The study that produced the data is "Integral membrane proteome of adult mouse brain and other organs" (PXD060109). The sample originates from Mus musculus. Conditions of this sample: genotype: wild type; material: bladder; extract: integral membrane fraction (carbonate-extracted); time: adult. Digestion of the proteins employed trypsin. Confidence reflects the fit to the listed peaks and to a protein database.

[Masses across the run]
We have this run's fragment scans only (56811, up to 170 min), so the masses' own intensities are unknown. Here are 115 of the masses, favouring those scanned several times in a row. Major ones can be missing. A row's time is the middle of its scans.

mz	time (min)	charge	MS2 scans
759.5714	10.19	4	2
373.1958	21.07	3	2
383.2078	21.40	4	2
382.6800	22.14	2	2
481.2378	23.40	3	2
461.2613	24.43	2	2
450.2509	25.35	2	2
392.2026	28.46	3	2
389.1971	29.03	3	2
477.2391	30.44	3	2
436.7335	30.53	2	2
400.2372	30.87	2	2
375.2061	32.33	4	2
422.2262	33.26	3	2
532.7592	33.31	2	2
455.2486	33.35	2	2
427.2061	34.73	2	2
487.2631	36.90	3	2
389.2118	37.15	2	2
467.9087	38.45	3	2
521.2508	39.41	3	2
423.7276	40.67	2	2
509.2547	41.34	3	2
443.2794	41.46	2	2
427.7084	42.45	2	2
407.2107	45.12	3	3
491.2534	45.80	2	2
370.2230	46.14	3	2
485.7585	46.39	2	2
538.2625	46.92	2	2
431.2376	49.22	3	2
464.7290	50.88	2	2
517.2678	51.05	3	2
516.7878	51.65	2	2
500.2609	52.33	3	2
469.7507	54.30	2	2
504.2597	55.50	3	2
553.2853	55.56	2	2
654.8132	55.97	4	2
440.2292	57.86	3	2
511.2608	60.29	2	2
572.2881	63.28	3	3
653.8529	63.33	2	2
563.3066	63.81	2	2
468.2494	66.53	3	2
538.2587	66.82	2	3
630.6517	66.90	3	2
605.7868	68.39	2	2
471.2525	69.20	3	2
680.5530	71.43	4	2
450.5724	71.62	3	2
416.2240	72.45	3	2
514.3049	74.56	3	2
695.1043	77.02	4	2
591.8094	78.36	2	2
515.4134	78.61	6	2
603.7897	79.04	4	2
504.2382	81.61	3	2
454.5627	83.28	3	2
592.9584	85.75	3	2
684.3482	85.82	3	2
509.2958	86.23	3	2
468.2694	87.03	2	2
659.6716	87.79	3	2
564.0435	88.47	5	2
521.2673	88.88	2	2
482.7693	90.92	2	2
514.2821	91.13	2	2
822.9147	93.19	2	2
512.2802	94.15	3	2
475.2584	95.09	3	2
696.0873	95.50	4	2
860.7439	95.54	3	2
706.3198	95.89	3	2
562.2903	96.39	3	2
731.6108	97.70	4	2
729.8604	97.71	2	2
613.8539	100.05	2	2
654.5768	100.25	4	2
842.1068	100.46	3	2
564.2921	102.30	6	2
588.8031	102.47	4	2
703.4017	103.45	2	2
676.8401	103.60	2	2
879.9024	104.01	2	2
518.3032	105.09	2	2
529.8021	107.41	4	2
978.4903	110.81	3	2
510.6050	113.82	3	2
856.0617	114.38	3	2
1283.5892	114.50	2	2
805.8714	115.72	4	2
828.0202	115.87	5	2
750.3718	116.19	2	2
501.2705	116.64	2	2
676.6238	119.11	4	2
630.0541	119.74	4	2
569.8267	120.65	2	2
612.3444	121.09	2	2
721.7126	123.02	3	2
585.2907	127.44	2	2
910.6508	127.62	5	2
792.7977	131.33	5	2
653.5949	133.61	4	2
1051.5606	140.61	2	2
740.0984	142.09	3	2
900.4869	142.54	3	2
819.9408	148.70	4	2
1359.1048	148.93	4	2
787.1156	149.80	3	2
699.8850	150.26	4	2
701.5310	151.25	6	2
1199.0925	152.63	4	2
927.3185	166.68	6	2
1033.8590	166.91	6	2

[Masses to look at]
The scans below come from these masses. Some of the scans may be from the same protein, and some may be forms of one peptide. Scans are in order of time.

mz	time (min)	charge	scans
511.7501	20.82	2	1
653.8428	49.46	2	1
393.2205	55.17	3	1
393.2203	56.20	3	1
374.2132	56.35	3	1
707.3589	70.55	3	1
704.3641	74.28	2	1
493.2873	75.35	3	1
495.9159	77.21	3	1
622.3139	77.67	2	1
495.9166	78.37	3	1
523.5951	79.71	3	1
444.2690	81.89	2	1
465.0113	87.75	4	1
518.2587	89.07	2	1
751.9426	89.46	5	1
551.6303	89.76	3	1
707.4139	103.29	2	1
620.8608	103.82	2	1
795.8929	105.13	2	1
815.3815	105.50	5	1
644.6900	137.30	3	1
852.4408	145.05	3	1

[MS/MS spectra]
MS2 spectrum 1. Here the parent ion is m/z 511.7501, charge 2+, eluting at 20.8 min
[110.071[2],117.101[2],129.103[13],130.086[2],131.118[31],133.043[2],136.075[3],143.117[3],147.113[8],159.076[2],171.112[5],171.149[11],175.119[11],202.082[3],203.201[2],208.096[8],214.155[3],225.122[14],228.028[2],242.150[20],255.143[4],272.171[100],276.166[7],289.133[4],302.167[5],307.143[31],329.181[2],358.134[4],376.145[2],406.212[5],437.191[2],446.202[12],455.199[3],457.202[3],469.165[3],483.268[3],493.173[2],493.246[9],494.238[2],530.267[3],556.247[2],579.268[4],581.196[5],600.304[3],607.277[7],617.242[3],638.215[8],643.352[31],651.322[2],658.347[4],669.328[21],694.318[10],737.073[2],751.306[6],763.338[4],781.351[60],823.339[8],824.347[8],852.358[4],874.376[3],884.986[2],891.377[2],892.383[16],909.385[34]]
Match: LQSSNSVC(cam)K
Confidence: 0.99
Protein: Fer-1-like protein 4 (Fer1l4, A3KGK3)
Matched peaks:
- 147.113: y1
- 307.143: y2
- 406.212: y3
- 493.246: y4
- 694.318: y6
- 781.351: y7
- 242.150: b2
- 329.181: b3
- 129.103: y1-H2O
- 130.086: y1-NH3
- 289.133: y2-H2O
- 763.338: y7-H2O
- 892.383: y8-NH3
- 446.202: y8-H2O(2+)
- 225.122: b2-NH3
- 214.155: a2
- 376.145: int SSNS
- 133.043: C(cam) immonium

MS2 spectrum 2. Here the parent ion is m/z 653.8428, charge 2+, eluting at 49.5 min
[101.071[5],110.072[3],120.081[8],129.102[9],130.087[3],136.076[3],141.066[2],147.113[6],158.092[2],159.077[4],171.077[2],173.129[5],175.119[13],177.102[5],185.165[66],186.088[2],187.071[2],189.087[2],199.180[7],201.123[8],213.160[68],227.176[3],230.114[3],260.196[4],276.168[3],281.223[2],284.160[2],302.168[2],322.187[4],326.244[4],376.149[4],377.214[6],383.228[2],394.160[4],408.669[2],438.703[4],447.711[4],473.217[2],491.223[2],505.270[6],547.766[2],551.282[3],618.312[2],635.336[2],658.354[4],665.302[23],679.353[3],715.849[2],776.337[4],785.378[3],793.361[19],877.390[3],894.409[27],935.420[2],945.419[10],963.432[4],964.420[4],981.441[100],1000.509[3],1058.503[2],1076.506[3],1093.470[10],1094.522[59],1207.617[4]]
Match: VLISTQC(cam)QTTR
Confidence: 0.99
Protein: Fer-1-like protein 4 (Fer1l4, A3KGK3)
Matched peaks:
- 175.119: y1
- 276.168: y2
- 377.214: y3
- 505.270: y4
- 665.302: y5
- 793.361: y6
- 894.409: y7
- 447.711: y7(2+)
- 981.441: y8
- 491.223: y8(2+)
- 1094.522: y9
- 547.766: y9(2+)
- 1207.617: y10
- 213.160: b2
- 326.244: b3
- 158.092: y1-NH3
- 776.337: y6-NH3
- 877.390: y7-NH3
- 438.703: y7-H2O(2+)
- 963.432: y8-H2O
- 964.420: y8-NH3
- 1076.506: y9-H2O
- 785.378: b7-NH3
- 185.165: a2
- 171.077: int ST-H2O
- 173.129: int IS-CO
- 189.087: int ST
- 199.180: int LI-CO
- 201.123: int IS
- 227.176: int LI
- 230.114: int TQ
- 101.071: Q immonium

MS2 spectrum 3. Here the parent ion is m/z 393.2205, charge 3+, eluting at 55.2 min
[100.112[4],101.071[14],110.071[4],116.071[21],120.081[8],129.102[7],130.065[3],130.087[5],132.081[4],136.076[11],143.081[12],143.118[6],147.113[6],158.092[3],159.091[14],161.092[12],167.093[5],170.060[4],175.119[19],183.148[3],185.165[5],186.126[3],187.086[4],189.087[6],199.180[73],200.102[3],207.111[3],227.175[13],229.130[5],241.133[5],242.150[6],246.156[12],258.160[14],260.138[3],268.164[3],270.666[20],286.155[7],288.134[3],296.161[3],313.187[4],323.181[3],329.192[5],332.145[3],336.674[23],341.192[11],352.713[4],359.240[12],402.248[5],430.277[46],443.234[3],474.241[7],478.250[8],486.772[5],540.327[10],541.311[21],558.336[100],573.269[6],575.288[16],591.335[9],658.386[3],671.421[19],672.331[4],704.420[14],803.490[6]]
Match: STWVILHH(cam)K
Confidence: 0.75
Protein: Cytochrome b5 (Cyb5a, P56395), if the peptide is right
Matched peaks:
- 147.113: y1
- 341.192: y2
- 478.250: y3
- 591.335: y4
- 704.420: y5
- 352.713: y5(2+)
- 803.490: y6
- 402.248: y6(2+)
- 189.087: b2
- 129.102: y1-H2O
- 130.087: y1-NH3
- 323.181: y2-H2O
- 486.772: y7-NH3(2+)
- 161.092: a2
- 110.071: H immonium
- 159.091: W immonium

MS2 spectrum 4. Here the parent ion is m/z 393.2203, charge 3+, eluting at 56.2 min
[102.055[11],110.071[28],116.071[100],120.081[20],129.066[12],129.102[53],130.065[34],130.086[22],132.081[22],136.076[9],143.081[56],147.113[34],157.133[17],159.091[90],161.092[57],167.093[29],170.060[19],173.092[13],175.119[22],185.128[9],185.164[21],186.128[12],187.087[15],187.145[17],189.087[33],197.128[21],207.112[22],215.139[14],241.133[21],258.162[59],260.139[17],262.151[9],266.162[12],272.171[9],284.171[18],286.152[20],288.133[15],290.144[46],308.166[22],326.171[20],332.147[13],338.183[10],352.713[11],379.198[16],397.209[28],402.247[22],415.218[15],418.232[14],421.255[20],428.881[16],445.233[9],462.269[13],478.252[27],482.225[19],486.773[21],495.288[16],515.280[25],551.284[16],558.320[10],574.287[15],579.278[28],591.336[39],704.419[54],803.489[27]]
Match: STWVILH(cam)HK
Confidence: 0.75
Protein: Cytochrome b5 (Cyb5a, P56395), if the peptide is right
Matched peaks:
- 147.113: y1
- 284.171: y2
- 478.252: y3
- 591.336: y4
- 704.419: y5
- 352.713: y5(2+)
- 803.489: y6
- 402.247: y6(2+)
- 495.288: y7(2+)
- 189.087: b2
- 129.102: y1-H2O
- 130.086: y1-NH3
- 266.162: y2-H2O
- 486.773: y7-NH3(2+)
- 161.092: a2
- 421.255: int ILH(cam)
- 445.233: int LH(cam)H
- 110.071: H immonium
- 159.091: W immonium

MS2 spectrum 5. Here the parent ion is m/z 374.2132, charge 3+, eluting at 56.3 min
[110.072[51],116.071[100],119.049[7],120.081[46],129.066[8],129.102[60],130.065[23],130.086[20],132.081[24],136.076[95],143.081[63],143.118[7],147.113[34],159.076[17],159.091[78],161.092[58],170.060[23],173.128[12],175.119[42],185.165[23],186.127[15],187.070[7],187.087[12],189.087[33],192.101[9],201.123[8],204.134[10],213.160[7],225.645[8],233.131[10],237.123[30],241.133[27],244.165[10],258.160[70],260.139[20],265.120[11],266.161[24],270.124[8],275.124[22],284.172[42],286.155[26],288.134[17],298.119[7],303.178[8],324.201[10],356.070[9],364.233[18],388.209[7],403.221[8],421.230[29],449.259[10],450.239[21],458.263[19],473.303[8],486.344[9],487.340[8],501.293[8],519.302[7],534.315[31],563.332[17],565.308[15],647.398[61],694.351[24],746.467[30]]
Match: STWVILHHK
Confidence: 0.99
Protein: Cytochrome b5 (Cyb5a, P56395)
Matched peaks:
- 147.113: y1
- 284.172: y2
- 421.230: y3
- 534.315: y4
- 647.398: y5
- 324.201: y5(2+)
- 746.467: y6
- 189.087: b2
- 129.102: y1-H2O
- 130.086: y1-NH3
- 266.161: y2-H2O
- 403.221: y3-H2O
- 458.263: y7-NH3(2+)
- 161.092: a2
- 364.233: int ILH
- 388.209: int LHH
- 501.293: int ILHH
- 110.072: H immonium
- 159.091: W immonium

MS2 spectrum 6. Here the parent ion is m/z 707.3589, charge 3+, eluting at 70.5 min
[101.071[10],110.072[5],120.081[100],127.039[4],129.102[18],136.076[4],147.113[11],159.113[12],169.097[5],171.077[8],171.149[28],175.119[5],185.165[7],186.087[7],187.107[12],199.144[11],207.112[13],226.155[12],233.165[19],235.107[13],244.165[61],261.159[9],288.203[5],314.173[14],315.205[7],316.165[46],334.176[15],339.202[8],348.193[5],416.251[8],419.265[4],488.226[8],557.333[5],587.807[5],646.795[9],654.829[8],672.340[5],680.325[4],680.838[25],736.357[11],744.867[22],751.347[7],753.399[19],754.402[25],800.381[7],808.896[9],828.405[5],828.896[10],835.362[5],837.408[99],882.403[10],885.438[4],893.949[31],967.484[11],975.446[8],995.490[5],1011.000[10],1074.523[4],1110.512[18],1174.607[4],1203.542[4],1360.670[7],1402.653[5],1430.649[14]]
Match: VSFLGQQGETSVRGEETAPK
Confidence: 0.99
Protein: Fer-1-like protein 4 (Fer1l4, A3KGK3)
Matched peaks:
- 147.113: y1
- 244.165: y2
- 315.205: y3
- 416.251: y4
- 1174.607: y11
- 587.807: y11(2+)
- 1360.670: y13
- 680.838: y13(2+)
- 744.867: y14(2+)
- 808.896: y15(2+)
- 837.408: y16(2+)
- 893.949: y17(2+)
- 967.484: y18(2+)
- 1011.000: y19(2+)
- 187.107: b2
- 334.176: b3
- 129.102: y1-H2O
- 226.155: y2-H2O
- 736.357: y14-NH3(2+)
- 828.405: y16-H2O(2+)
- 828.896: y16-NH3(2+)
- 885.438: y17-NH3(2+)
- 169.097: b2-H2O
- 316.165: b3-H2O
- 159.113: a2
- 186.087: int GQ
- 207.112: int SF-CO
- 233.165: int FL-CO
- 235.107: int SF
- 261.159: int FL
- 348.193: int SFL
- 101.071: Q immonium
- 120.081: F immonium

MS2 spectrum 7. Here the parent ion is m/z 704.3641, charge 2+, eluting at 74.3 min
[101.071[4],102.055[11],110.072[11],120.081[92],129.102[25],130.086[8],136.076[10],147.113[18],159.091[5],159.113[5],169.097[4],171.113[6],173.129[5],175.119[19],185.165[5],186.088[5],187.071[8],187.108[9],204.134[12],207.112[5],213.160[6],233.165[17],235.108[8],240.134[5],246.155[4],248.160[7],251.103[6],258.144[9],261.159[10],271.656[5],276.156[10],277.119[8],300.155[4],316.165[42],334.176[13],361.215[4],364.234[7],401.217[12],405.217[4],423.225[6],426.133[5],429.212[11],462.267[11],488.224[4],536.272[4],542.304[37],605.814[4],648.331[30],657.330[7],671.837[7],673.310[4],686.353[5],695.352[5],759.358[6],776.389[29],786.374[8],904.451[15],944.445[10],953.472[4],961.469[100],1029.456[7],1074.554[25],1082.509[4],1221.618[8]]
Relative to scan 6, this peptide measures about 712.34 Da lighter. The peaks in common include that scan's b2 and b3. Moved by the same mass: that scan's y11 to 462.267 (y4 here), y13 to 648.331 (y6 here).
Match: VSFLGQQGETSVR
Confidence: 0.99
Protein: Fer-1-like protein 4 (Fer1l4, A3KGK3)
Matched peaks:
- 175.119: y1
- 361.215: y3
- 462.267: y4
- 648.331: y6
- 776.389: y7
- 904.451: y8
- 961.469: y9
- 1074.554: y10
- 1221.618: y11
- 187.108: b2
- 334.176: b3
- 759.358: y7-NH3
- 944.445: y9-NH3
- 169.097: b2-H2O
- 316.165: b3-H2O
- 159.113: a2
- 695.352: prec-H2O(2+)
- 171.113: int LG
- 186.088: int GQ
- 187.071: int GE
- 207.112: int SF-CO
- 233.165: int FL-CO
- 235.108: int SF
- 261.159: int FL
- 101.071: Q immonium
- 102.055: E immonium
- 120.081: F immonium

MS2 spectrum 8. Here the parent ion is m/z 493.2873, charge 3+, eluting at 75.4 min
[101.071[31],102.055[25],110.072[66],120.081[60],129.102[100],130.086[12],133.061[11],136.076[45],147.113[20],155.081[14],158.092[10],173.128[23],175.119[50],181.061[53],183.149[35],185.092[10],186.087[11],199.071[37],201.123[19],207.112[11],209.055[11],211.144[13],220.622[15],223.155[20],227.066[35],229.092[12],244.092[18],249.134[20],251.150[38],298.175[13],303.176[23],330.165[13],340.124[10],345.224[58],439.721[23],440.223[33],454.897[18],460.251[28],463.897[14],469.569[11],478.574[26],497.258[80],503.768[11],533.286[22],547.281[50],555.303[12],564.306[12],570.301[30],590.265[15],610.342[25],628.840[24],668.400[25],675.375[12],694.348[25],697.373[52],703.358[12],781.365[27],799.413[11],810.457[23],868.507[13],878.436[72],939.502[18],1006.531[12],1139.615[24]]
Match: KPISLEISIGHAGR
Confidence: 0.99
Protein: Fer-1-like protein 4 (Fer1l4, A3KGK3)
Matched peaks:
- 175.119: y1
- 303.176: y3
- 220.622: y4(2+)
- 497.258: y5
- 249.134: y5(2+)
- 610.342: y6
- 697.373: y7
- 810.457: y8
- 939.502: y9
- 1139.615: y11
- 675.375: y13(2+)
- 668.400: b6
- 868.507: b8
- 158.092: y1-NH3
- 298.175: int PIS
- 330.165: int SLE
- 102.055: E immonium
- 110.072: H immonium
Another precursor seems to contribute: EDQGGNIHLKPSFSDGLR [z=4] - y3 345.224, y4 460.251, y5 547.281, y6 694.348, y8 878.436, y9 1006.531

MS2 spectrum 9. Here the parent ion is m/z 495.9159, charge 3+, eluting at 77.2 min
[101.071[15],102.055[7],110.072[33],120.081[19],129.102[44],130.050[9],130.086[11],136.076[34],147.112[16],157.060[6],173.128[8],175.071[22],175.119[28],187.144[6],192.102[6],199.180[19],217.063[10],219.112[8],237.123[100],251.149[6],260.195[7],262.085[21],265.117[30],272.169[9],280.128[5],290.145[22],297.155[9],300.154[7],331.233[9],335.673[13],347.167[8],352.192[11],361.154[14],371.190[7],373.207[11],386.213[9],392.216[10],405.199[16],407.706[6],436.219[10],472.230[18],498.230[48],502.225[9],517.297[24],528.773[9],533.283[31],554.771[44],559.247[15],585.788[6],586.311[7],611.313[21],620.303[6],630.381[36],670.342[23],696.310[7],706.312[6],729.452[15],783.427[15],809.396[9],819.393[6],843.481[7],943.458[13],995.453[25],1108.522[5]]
Match: TYIIGELHPD(cam)DR
Confidence: 0.45
Lower-ranked matches: TYIIGELHPDD(cam)R (prob. 0.20); TYIIGELH(cam)PDDR (prob. 0.05)
Same sequence; the site is what is uncertain.
Protein: Cytochrome b5 (Cyb5a, P56395), if the peptide is right
Matched peaks for the first candidate:
- 175.119: y1
- 290.145: y2
- 559.247: y4
- 280.128: y4(2+)
- 696.310: y5
- 809.396: y6
- 405.199: y6(2+)
- 995.453: y8
- 498.230: y8(2+)
- 554.771: y9(2+)
- 611.313: y10(2+)
- 265.117: b2
- 237.123: a2
- 251.149: int LH
- 300.154: int IGE
- 102.055: E immonium
- 110.072: H immonium
- 136.076: Y immonium

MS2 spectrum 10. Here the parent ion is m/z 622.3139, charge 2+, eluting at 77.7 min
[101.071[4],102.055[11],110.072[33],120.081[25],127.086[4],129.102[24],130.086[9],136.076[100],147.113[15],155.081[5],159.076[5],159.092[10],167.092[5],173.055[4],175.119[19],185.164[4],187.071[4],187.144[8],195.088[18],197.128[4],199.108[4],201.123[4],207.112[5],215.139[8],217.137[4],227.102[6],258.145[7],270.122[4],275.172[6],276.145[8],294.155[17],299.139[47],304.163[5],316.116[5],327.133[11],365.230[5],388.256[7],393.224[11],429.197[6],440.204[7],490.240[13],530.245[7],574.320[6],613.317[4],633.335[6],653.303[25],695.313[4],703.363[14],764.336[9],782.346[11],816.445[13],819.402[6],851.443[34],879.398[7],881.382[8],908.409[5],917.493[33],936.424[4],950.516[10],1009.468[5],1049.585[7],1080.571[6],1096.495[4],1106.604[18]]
Match: YYTLEE(cam)IQK
Confidence: 0.70
Protein: Cytochrome b5 (Cyb5a, P56395), if the peptide is right
Matched peaks:
- 147.113: y1
- 275.172: y2
- 388.256: y3
- 574.320: y4
- 703.363: y5
- 816.445: y6
- 917.493: y7
- 327.133: b2
- 129.102: y1-H2O
- 130.086: y1-NH3
- 258.145: y2-NH3
- 299.139: a2
- 429.197: int LEE(cam)
- 530.245: int TLEE(cam)
- 101.071: Q immonium
- 102.055: E immonium
- 136.076: Y immonium

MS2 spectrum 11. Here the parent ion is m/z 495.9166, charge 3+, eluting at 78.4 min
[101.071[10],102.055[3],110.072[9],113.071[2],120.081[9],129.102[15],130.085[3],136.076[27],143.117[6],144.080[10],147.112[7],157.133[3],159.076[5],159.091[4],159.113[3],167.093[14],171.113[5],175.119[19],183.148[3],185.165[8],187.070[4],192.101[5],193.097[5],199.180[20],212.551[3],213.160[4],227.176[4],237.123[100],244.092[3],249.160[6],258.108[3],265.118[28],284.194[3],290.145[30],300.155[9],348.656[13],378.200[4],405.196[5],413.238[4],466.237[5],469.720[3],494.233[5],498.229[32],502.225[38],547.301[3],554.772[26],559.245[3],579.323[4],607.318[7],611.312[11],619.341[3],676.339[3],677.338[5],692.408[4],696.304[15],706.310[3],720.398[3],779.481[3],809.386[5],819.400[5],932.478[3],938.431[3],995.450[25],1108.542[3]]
Match: TYIIGELH(cam)PDDR
Confidence: 0.75
Protein: Cytochrome b5 (Cyb5a, P56395), if the peptide is right
Matched peaks:
- 175.119: y1
- 290.145: y2
- 502.225: y4
- 696.304: y5
- 348.656: y5(2+)
- 809.386: y6
- 405.196: y6(2+)
- 938.431: y7
- 469.720: y7(2+)
- 995.450: y8
- 498.229: y8(2+)
- 1108.542: y9
- 554.772: y9(2+)
- 611.312: y10(2+)
- 265.118: b2
- 378.200: b3
- 237.123: a2
- 143.117: int IG-CO
- 159.076: int GE-CO
- 171.113: int IG
- 187.070: int GE
- 199.180: int II-CO
- 227.176: int II
- 284.194: int IIG
- 300.155: int IGE
- 413.238: int IIGE
- 494.233: int GELH(cam)
- 102.055: E immonium
- 110.072: H immonium
- 136.076: Y immonium

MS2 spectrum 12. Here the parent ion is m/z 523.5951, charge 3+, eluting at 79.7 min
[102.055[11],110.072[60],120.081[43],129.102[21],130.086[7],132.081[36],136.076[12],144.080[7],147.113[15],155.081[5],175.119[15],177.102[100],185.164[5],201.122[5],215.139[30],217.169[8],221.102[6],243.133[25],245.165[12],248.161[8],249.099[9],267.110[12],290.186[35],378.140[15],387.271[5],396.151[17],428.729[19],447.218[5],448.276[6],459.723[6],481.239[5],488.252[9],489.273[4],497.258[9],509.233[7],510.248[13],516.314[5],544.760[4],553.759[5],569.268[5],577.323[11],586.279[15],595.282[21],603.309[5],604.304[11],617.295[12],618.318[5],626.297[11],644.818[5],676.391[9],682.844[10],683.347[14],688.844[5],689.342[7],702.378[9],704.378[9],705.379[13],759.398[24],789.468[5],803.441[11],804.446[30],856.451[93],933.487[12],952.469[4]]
Match: (cam)-FLEEHPGGEEVLR
Confidence: 0.85
Protein: Cytochrome b5 (Cyb5a, P56395)
Matched peaks:
- 175.119: y1
- 387.271: y3
- 516.314: y4
- 702.378: y6
- 759.398: y7
- 856.451: y8
- 428.729: y8(2+)
- 497.258: y9(2+)
- 626.297: y11(2+)
- 682.844: y12(2+)
- 488.252: y9-H2O(2+)
- 617.295: y11-H2O(2+)
- 177.102: a1
- 290.186: a2
- 155.081: int PG
- 215.139: int LE-CO
- 243.133: int LE
- 249.099: int EH-H2O
- 267.110: int EH
- 378.140: int EEH-H2O
- 396.151: int EEH
- 509.233: int LEEH
- 102.055: E immonium
- 110.072: H immonium
- 120.081: F immonium
- 683.347: y12(2+) 13C

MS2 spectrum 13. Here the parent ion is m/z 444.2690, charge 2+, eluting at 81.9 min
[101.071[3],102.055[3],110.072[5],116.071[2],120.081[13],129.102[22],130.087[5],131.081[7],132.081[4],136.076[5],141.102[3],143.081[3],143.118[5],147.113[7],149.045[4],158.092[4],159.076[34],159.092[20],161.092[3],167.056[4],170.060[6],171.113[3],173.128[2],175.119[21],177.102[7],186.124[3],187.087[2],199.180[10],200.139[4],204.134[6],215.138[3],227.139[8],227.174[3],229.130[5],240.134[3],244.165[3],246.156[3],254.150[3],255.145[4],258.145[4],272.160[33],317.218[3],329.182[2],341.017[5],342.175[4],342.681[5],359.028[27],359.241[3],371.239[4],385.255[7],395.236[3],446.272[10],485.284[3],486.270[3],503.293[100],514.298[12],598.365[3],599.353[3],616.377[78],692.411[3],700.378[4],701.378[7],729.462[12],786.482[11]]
Match: TGLLGSLAR
Confidence: 0.99
Protein: Fer-1-like protein 4 (Fer1l4, A3KGK3)
Matched peaks:
- 175.119: y1
- 246.156: y2
- 359.241: y3
- 446.272: y4
- 503.293: y5
- 616.377: y6
- 729.462: y7
- 786.482: y8
- 159.076: b2
- 272.160: b3
- 158.092: y1-NH3
- 229.130: y2-NH3
- 485.284: y5-H2O
- 486.270: y5-NH3
- 598.365: y6-H2O
- 599.353: y6-NH3
- 254.150: b3-H2O
- 131.081: a2
- 244.165: a3
- 143.118: int GL-CO
- 171.113: int GL
- 199.180: int LL-CO
- 227.174: int LL
- 240.134: int LGS-H2O
- 258.145: int LGS
- 329.182: int GSLA

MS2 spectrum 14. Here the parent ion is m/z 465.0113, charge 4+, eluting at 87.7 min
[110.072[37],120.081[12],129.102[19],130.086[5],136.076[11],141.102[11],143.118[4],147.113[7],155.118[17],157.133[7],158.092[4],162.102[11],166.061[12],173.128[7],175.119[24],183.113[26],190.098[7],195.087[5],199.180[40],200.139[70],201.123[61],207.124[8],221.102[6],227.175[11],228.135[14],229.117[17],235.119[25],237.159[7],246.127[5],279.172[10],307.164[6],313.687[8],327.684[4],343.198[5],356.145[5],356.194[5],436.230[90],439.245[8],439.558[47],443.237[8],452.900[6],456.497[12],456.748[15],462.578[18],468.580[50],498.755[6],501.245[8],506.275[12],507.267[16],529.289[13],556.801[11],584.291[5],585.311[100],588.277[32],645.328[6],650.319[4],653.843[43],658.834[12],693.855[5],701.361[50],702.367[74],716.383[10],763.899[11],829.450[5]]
Match: NLLLPHGVQAERPWAR
Confidence: 0.99
Protein: Fer-1-like protein 4 (Fer1l4, A3KGK3)
Matched peaks:
- 175.119: y1
- 529.289: y4
- 343.198: y5(2+)
- 443.237: y7(2+)
- 507.267: y8(2+)
- 556.801: y9(2+)
- 585.311: y10(2+)
- 653.843: y11(2+)
- 436.230: y11(3+)
- 702.367: y12(2+)
- 468.580: y12(3+)
- 506.275: y13(3+)
- 228.135: b2
- 158.092: y1-NH3
- 498.755: y8-NH3(2+)
- 645.328: y11-NH3(2+)
- 693.855: y12-NH3(2+)
- 200.139: a2
- 195.087: int HG
- 199.180: int LL-CO
- 207.124: int PH-CO
- 227.175: int LL
- 235.119: int PH
- 356.194: int GVQA
- 110.072: H immonium

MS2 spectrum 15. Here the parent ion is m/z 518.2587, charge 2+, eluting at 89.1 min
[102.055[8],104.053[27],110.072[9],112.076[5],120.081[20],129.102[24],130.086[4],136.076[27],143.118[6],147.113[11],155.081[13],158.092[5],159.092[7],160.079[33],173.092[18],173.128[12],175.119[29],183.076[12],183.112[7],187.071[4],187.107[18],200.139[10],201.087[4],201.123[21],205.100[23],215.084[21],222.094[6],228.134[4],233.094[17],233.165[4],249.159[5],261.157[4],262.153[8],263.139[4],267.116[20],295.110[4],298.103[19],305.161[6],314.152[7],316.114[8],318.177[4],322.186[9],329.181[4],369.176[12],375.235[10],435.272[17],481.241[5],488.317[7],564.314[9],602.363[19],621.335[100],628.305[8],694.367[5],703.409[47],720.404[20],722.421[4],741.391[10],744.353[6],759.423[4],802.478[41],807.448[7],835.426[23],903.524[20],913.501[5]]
Match: EADVGELFR
Confidence: 0.99
Protein: Fer-1-like protein 4 (Fer1l4, A3KGK3)
Matched peaks:
- 175.119: y1
- 322.186: y2
- 435.272: y3
- 564.314: y4
- 621.335: y5
- 720.404: y6
- 835.426: y7
- 201.087: b2
- 316.114: b3
- 158.092: y1-NH3
- 305.161: y2-NH3
- 183.076: b2-H2O
- 298.103: b3-H2O
- 102.055: a1
- 173.092: a2
- 120.081: F immonium

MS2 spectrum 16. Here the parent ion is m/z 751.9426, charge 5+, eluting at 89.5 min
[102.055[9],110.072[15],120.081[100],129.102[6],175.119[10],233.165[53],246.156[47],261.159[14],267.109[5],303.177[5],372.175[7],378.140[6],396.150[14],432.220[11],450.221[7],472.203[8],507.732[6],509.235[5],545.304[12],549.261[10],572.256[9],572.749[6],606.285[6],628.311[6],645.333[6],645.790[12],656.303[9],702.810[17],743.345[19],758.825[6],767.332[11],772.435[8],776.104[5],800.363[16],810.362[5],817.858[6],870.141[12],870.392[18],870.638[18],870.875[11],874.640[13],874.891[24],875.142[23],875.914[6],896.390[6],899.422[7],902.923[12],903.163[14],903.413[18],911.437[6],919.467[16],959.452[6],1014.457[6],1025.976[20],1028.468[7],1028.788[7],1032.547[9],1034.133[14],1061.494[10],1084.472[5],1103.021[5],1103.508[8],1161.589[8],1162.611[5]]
Match: FLEEHPGGEEVLREQAGGDATENFEDVGH(cam)STDAR
Confidence: 0.55
Lower-ranked matches: FLEEHPGGEEVLREQAGGDATENFEDVGHSTD(cam)AR (prob. 0.20)
Same sequence; the site is what is uncertain.
Protein: Cytochrome b5 (Cyb5a, P56395), if the peptide is right
Matched peaks for the first candidate:
- 175.119: y1
- 246.156: y2
- 549.261: y5
- 743.345: y6
- 372.175: y6(2+)
- 800.363: y7
- 899.422: y8
- 450.221: y8(2+)
- 1014.457: y9
- 507.732: y9(2+)
- 572.256: y10(2+)
- 645.790: y11(2+)
- 702.810: y12(2+)
- 767.332: y13(2+)
- 817.858: y14(2+)
- 1034.133: y29(3+)
- 261.159: b2
- 656.303: b5
- 875.914: b15(2+)
- 911.437: b16(2+)
- 1025.976: b19(2+)
- 1061.494: b20(2+)
- 758.825: y13-NH3(2+)
- 902.923: b16-NH3(2+)
- 959.452: b18-H2O(2+)
- 1103.021: b21-H2O(2+)
- 1103.508: b21-NH3(2+)
- 233.165: a2
- 628.311: a5
- 267.109: int EH
- 378.140: int EEH-H2O
- 396.150: int EEH
- 509.235: int LEEH
- 102.055: E immonium
- 110.072: H immonium
- 120.081: F immonium

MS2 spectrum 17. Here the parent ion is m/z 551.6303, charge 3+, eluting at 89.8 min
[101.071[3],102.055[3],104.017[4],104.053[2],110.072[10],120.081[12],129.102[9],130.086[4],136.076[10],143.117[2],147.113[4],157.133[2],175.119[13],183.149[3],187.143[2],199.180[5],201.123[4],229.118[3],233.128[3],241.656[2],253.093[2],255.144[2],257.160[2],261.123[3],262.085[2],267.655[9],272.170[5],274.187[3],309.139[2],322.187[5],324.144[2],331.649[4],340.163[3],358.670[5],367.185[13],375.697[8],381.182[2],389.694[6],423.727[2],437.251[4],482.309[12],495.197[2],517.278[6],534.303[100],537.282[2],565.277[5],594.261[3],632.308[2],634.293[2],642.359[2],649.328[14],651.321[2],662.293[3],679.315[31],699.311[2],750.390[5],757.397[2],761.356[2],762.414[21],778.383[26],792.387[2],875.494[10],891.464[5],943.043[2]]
Match: ALHDQNVLLDPYVR
Confidence: 0.99
Protein: Fer-1-like protein 4 (Fer1l4, A3KGK3)
Matched peaks:
- 175.119: y1
- 274.187: y2
- 437.251: y3
- 534.303: y4
- 267.655: y4(2+)
- 649.328: y5
- 762.414: y6
- 875.494: y7
- 322.187: b3
- 565.277: b5
- 679.315: b6
- 340.163: b6(2+)
- 778.383: b7
- 389.694: b7(2+)
- 891.464: b8
- 257.160: y2-NH3
- 517.278: y4-NH3
- 632.308: y5-NH3
- 662.293: b6-NH3
- 331.649: b6-NH3(2+)
- 761.356: b7-NH3
- 381.182: b7-NH3(2+)
- 157.133: a2
- 651.321: a6
- 750.390: a7
- 201.123: int LD-CO
- 229.118: int LD
- 233.128: int PY-CO
- 253.093: int HD
- 261.123: int PY
- 495.197: int HDQN
- 101.071: Q immonium
- 110.072: H immonium
- 136.076: Y immonium

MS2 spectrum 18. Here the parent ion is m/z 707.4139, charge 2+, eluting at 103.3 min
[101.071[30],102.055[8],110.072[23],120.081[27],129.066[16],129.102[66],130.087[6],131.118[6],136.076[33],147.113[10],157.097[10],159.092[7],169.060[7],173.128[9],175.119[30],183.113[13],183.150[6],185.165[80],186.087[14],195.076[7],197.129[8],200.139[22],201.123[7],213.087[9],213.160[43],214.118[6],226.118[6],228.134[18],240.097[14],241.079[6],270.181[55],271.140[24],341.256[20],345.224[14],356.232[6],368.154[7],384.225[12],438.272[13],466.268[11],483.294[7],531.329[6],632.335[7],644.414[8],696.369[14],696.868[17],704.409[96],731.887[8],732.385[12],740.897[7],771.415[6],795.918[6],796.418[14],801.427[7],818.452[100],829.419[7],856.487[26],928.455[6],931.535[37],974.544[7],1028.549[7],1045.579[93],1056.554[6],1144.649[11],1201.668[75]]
Match: LVGVNINPYVAVR
Confidence: 0.99
Protein: Fer-1-like protein 4 (Fer1l4, A3KGK3)
Matched peaks:
- 175.119: y1
- 345.224: y3
- 704.409: y6
- 818.452: y7
- 931.535: y8
- 466.268: y8(2+)
- 1045.579: y9
- 1144.649: y10
- 1201.668: y11
- 213.160: b2
- 270.181: b3
- 483.294: b5
- 801.427: y7-NH3
- 1028.549: y9-NH3
- 185.165: a2
- 129.102: int VG-CO
- 157.097: int VG
- 200.139: int NI-CO
- 214.118: int VN
- 228.134: int NI
- 271.140: int GVN
- 384.225: int GVNI
- 136.076: Y immonium

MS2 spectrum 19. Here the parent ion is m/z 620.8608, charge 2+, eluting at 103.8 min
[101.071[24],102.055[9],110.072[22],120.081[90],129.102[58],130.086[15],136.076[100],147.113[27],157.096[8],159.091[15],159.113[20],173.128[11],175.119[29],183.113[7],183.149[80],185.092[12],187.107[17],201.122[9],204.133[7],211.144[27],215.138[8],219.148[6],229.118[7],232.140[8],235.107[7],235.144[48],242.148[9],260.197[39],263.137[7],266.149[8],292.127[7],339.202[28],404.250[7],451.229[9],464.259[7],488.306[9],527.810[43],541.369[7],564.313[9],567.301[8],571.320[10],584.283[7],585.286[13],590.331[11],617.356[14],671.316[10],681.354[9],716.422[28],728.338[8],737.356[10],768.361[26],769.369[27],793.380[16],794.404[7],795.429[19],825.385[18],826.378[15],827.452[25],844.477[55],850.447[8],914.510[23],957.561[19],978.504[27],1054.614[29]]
Match: VSPIQVELDLK
Confidence: 0.99
Protein: Fer-1-like protein 4 (Fer1l4, A3KGK3)
Matched peaks:
- 147.113: y1
- 260.197: y2
- 488.306: y4
- 617.356: y5
- 716.422: y6
- 844.477: y7
- 957.561: y8
- 1054.614: y9
- 527.810: y9(2+)
- 187.107: b2
- 129.102: y1-H2O
- 130.086: y1-NH3
- 827.452: y7-NH3
- 266.149: b3-H2O
- 159.113: a2
- 339.202: int PIQ
- 101.071: Q immonium
- 102.055: E immonium
Another precursor seems to contribute: VYGALM(ox)WSLGK [z=2] - y2 204.133, b2 263.137, y4 404.250, y5 590.331, y7 850.447, y9 978.504

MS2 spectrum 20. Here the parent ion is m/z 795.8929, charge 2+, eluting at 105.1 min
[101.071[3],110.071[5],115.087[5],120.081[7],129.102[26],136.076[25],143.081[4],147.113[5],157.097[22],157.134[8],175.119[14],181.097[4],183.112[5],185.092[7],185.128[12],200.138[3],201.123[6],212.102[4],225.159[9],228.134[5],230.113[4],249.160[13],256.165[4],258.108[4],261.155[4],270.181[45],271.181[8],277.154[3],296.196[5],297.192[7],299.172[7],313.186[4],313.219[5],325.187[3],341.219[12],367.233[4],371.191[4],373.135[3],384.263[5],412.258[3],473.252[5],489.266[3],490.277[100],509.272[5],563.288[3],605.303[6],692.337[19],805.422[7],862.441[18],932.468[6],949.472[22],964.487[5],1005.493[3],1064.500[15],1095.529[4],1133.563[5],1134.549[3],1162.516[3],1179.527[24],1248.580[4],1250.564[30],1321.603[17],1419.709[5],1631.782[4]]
Match: GVLAADDSGLSDPFAR
Confidence: 0.99
Protein: Fer-1-like protein 4 (Fer1l4, A3KGK3)
Matched peaks:
- 175.119: y1
- 490.277: y4
- 605.303: y5
- 692.337: y6
- 805.422: y7
- 862.441: y8
- 949.472: y9
- 1064.500: y10
- 1179.527: y11
- 1250.564: y12
- 1321.603: y13
- 157.097: b2
- 270.181: b3
- 341.219: b4
- 412.258: b5
- 473.252: y4-NH3
- 509.272: b6-H2O
- 129.102: a2
- 384.263: a5
- 115.087: int AA-CO
- 143.081: int AA
- 157.134: int LA-CO
- 183.112: int LS-H2O
- 185.128: int LA
- 201.123: int LS
- 256.165: int LAA
- 258.108: int AAD
- 371.191: int LAAD
- 373.135: int AADD
- 120.081: F immonium

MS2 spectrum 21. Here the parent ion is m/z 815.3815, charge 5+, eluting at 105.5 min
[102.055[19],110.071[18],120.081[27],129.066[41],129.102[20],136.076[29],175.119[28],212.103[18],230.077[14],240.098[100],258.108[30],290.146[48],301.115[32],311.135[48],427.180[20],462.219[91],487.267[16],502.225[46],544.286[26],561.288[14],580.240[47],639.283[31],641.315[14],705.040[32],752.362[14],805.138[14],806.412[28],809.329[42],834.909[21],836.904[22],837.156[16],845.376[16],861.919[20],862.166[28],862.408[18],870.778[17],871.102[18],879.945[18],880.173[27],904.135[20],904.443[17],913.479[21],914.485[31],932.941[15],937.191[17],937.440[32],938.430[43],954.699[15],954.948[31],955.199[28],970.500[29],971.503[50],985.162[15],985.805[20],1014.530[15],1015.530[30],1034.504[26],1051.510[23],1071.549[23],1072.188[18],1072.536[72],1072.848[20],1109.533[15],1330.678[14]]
Match: EQAGGDATENFEDVGHSTDARELSKTYIIGELHPDDR
Confidence: 0.90
Protein: Cytochrome b5 (Cyb5a, P56395)
Matched peaks:
- 175.119: y1
- 290.146: y2
- 502.225: y4
- 639.283: y5
- 752.362: y6
- 938.430: y8
- 1051.510: y9
- 705.040: y18(3+)
- 870.778: y23(3+)
- 1072.188: y28(3+)
- 258.108: b2
- 240.098: b2-H2O
- 311.135: b3-H2O
- 102.055: a1
- 230.077: int GGD
- 301.115: int AGGD
- 110.071: H immonium
- 120.081: F immonium
- 136.076: Y immonium

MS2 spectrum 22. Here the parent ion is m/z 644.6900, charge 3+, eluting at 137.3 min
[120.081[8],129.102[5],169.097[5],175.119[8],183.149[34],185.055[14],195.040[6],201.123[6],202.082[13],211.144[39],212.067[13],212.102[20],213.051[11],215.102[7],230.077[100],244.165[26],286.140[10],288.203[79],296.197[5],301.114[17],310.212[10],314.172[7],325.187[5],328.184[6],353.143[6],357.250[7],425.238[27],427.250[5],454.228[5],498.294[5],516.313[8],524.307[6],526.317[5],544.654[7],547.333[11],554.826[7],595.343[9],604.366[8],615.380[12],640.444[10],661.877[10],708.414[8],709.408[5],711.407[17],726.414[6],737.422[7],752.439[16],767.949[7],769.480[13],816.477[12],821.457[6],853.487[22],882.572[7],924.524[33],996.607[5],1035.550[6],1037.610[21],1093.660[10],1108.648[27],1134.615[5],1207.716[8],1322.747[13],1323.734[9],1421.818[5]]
Match: DNAPLVDVALATHVLDLR
Confidence: 0.99
Protein: Fer-1-like protein 4 (Fer1l4, A3KGK3)
Matched peaks:
- 175.119: y1
- 288.203: y2
- 516.313: y4
- 615.380: y5
- 752.439: y6
- 853.487: y7
- 427.250: y7(2+)
- 924.524: y8
- 1037.610: y9
- 1108.648: y10
- 554.826: y10(2+)
- 1207.716: y11
- 604.366: y11(2+)
- 1322.747: y12
- 661.877: y12(2+)
- 1421.818: y13
- 711.407: y13(2+)
- 767.949: y14(2+)
- 816.477: y15(2+)
- 544.654: y15(3+)
- 230.077: b2
- 301.114: b3
- 212.067: b2-H2O
- 213.051: b2-NH3
- 202.082: a2
- 169.097: int AP
- 183.149: int PL-CO
- 211.144: int PL
- 215.102: int VD
- 286.140: int DVA
- 310.212: int PLV
- 314.172: int VDV
- 328.184: int LVD
- 425.238: int PLVD
- 524.307: int PLVDV
- 595.343: int PLVDVA

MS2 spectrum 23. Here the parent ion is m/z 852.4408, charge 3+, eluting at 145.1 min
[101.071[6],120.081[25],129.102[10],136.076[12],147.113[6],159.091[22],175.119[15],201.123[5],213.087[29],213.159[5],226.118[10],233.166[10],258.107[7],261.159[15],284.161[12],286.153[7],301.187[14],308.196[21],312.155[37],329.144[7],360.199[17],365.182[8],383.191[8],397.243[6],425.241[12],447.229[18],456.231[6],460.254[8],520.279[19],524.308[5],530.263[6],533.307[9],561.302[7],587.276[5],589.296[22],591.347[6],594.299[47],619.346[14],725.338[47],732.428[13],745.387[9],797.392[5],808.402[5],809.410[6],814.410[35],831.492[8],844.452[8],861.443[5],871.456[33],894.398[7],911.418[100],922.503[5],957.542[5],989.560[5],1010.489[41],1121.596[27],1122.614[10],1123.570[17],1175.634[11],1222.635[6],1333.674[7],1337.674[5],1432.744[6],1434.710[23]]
Match: FLAQEPQPPLPDVLVWMFSGQR
Confidence: 0.99
Protein: Fer-1-like protein 4 (Fer1l4, A3KGK3)
Matched peaks:
- 175.119: y1
- 360.199: y3
- 447.229: y4
- 594.299: y5
- 725.338: y6
- 911.418: y7
- 1010.489: y8
- 1123.570: y9
- 1222.635: y10
- 1337.674: y11
- 1434.710: y12
- 871.456: y15(2+)
- 261.159: b2
- 460.254: b4
- 589.296: b5
- 814.410: b7
- 1121.596: b10
- 1333.674: b12
- 1432.744: b13
- 286.153: y2-NH3
- 894.398: y7-NH3
- 233.166: a2
- 561.302: a5
- 213.087: int PD
- 213.159: int VL
- 226.118: int PQ
- 258.107: int QE
- 308.196: int PPL
- 312.155: int PDV
- 329.144: int AQE
- 425.241: int LPDV
- 524.308: int PDVLV
- 533.307: int PQPPL
- 619.346: int PPLPDV
- 101.071: Q immonium
- 120.081: F immonium
- 159.091: W immonium

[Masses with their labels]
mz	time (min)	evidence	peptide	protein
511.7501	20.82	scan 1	LQSSNSVC(cam)K	Fer1l4
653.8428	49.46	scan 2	VLISTQC(cam)QTTR	Fer1l4
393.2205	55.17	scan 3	STWVILHH(cam)K (uncertain)	Cyb5a, if the peptide is right
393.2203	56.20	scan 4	STWVILH(cam)HK (uncertain)	Cyb5a, if the peptide is right
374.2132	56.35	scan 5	STWVILHHK	Cyb5a
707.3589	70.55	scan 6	VSFLGQQGETSVRGEETAPK	Fer1l4
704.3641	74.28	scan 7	VSFLGQQGETSVR	Fer1l4
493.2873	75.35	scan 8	KPISLEISIGHAGR	Fer1l4
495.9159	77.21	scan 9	TYIIGELHPD(cam)DR (only a guess)	Cyb5a, if the peptide is right
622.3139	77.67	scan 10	YYTLEE(cam)IQK (uncertain)	Cyb5a, if the peptide is right
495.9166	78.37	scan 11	TYIIGELH(cam)PDDR (uncertain)	Cyb5a, if the peptide is right
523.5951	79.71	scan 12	(cam)-FLEEHPGGEEVLR	Cyb5a
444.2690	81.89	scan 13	TGLLGSLAR	Fer1l4
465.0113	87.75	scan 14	NLLLPHGVQAERPWAR	Fer1l4
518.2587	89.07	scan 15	EADVGELFR	Fer1l4
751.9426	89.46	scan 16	FLEEHPGGEEVLREQAGGDATENFEDVGH(cam)STDAR (uncertain)	Cyb5a, if the peptide is right
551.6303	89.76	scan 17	ALHDQNVLLDPYVR	Fer1l4
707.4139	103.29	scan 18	LVGVNINPYVAVR	Fer1l4
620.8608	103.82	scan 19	VSPIQVELDLK	Fer1l4
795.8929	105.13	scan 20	GVLAADDSGLSDPFAR	Fer1l4
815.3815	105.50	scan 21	EQAGGDATENFEDVGHSTDARELSKTYIIGELHPDDR	Cyb5a
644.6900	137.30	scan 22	DNAPLVDVALATHVLDLR	Fer1l4
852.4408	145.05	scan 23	FLAQEPQPPLPDVLVWMFSGQR	Fer1l4

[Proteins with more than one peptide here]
- Scans 1, 2, 6, 7, 8, 13, 14, 15, 17, 18, 19, 20, 22 and 23: 14 peptides of Fer-1-like protein 4 (Fer1l4, A3KGK3). These scans cover residues 40-48, 106-116, 239-251, 376-391, 407-449, 473-490, 650-663, 745-753, 856-877 and 978-1004 of its 1992 residues.
- Scans 5, 12 and 21: 3 peptides of Cytochrome b5 (Cyb5a, P56395). These scans cover residues 25-33 and 40-89 of its 134 residues. Scans 3, 4, 9, 10, 11 and 16 may belong here too.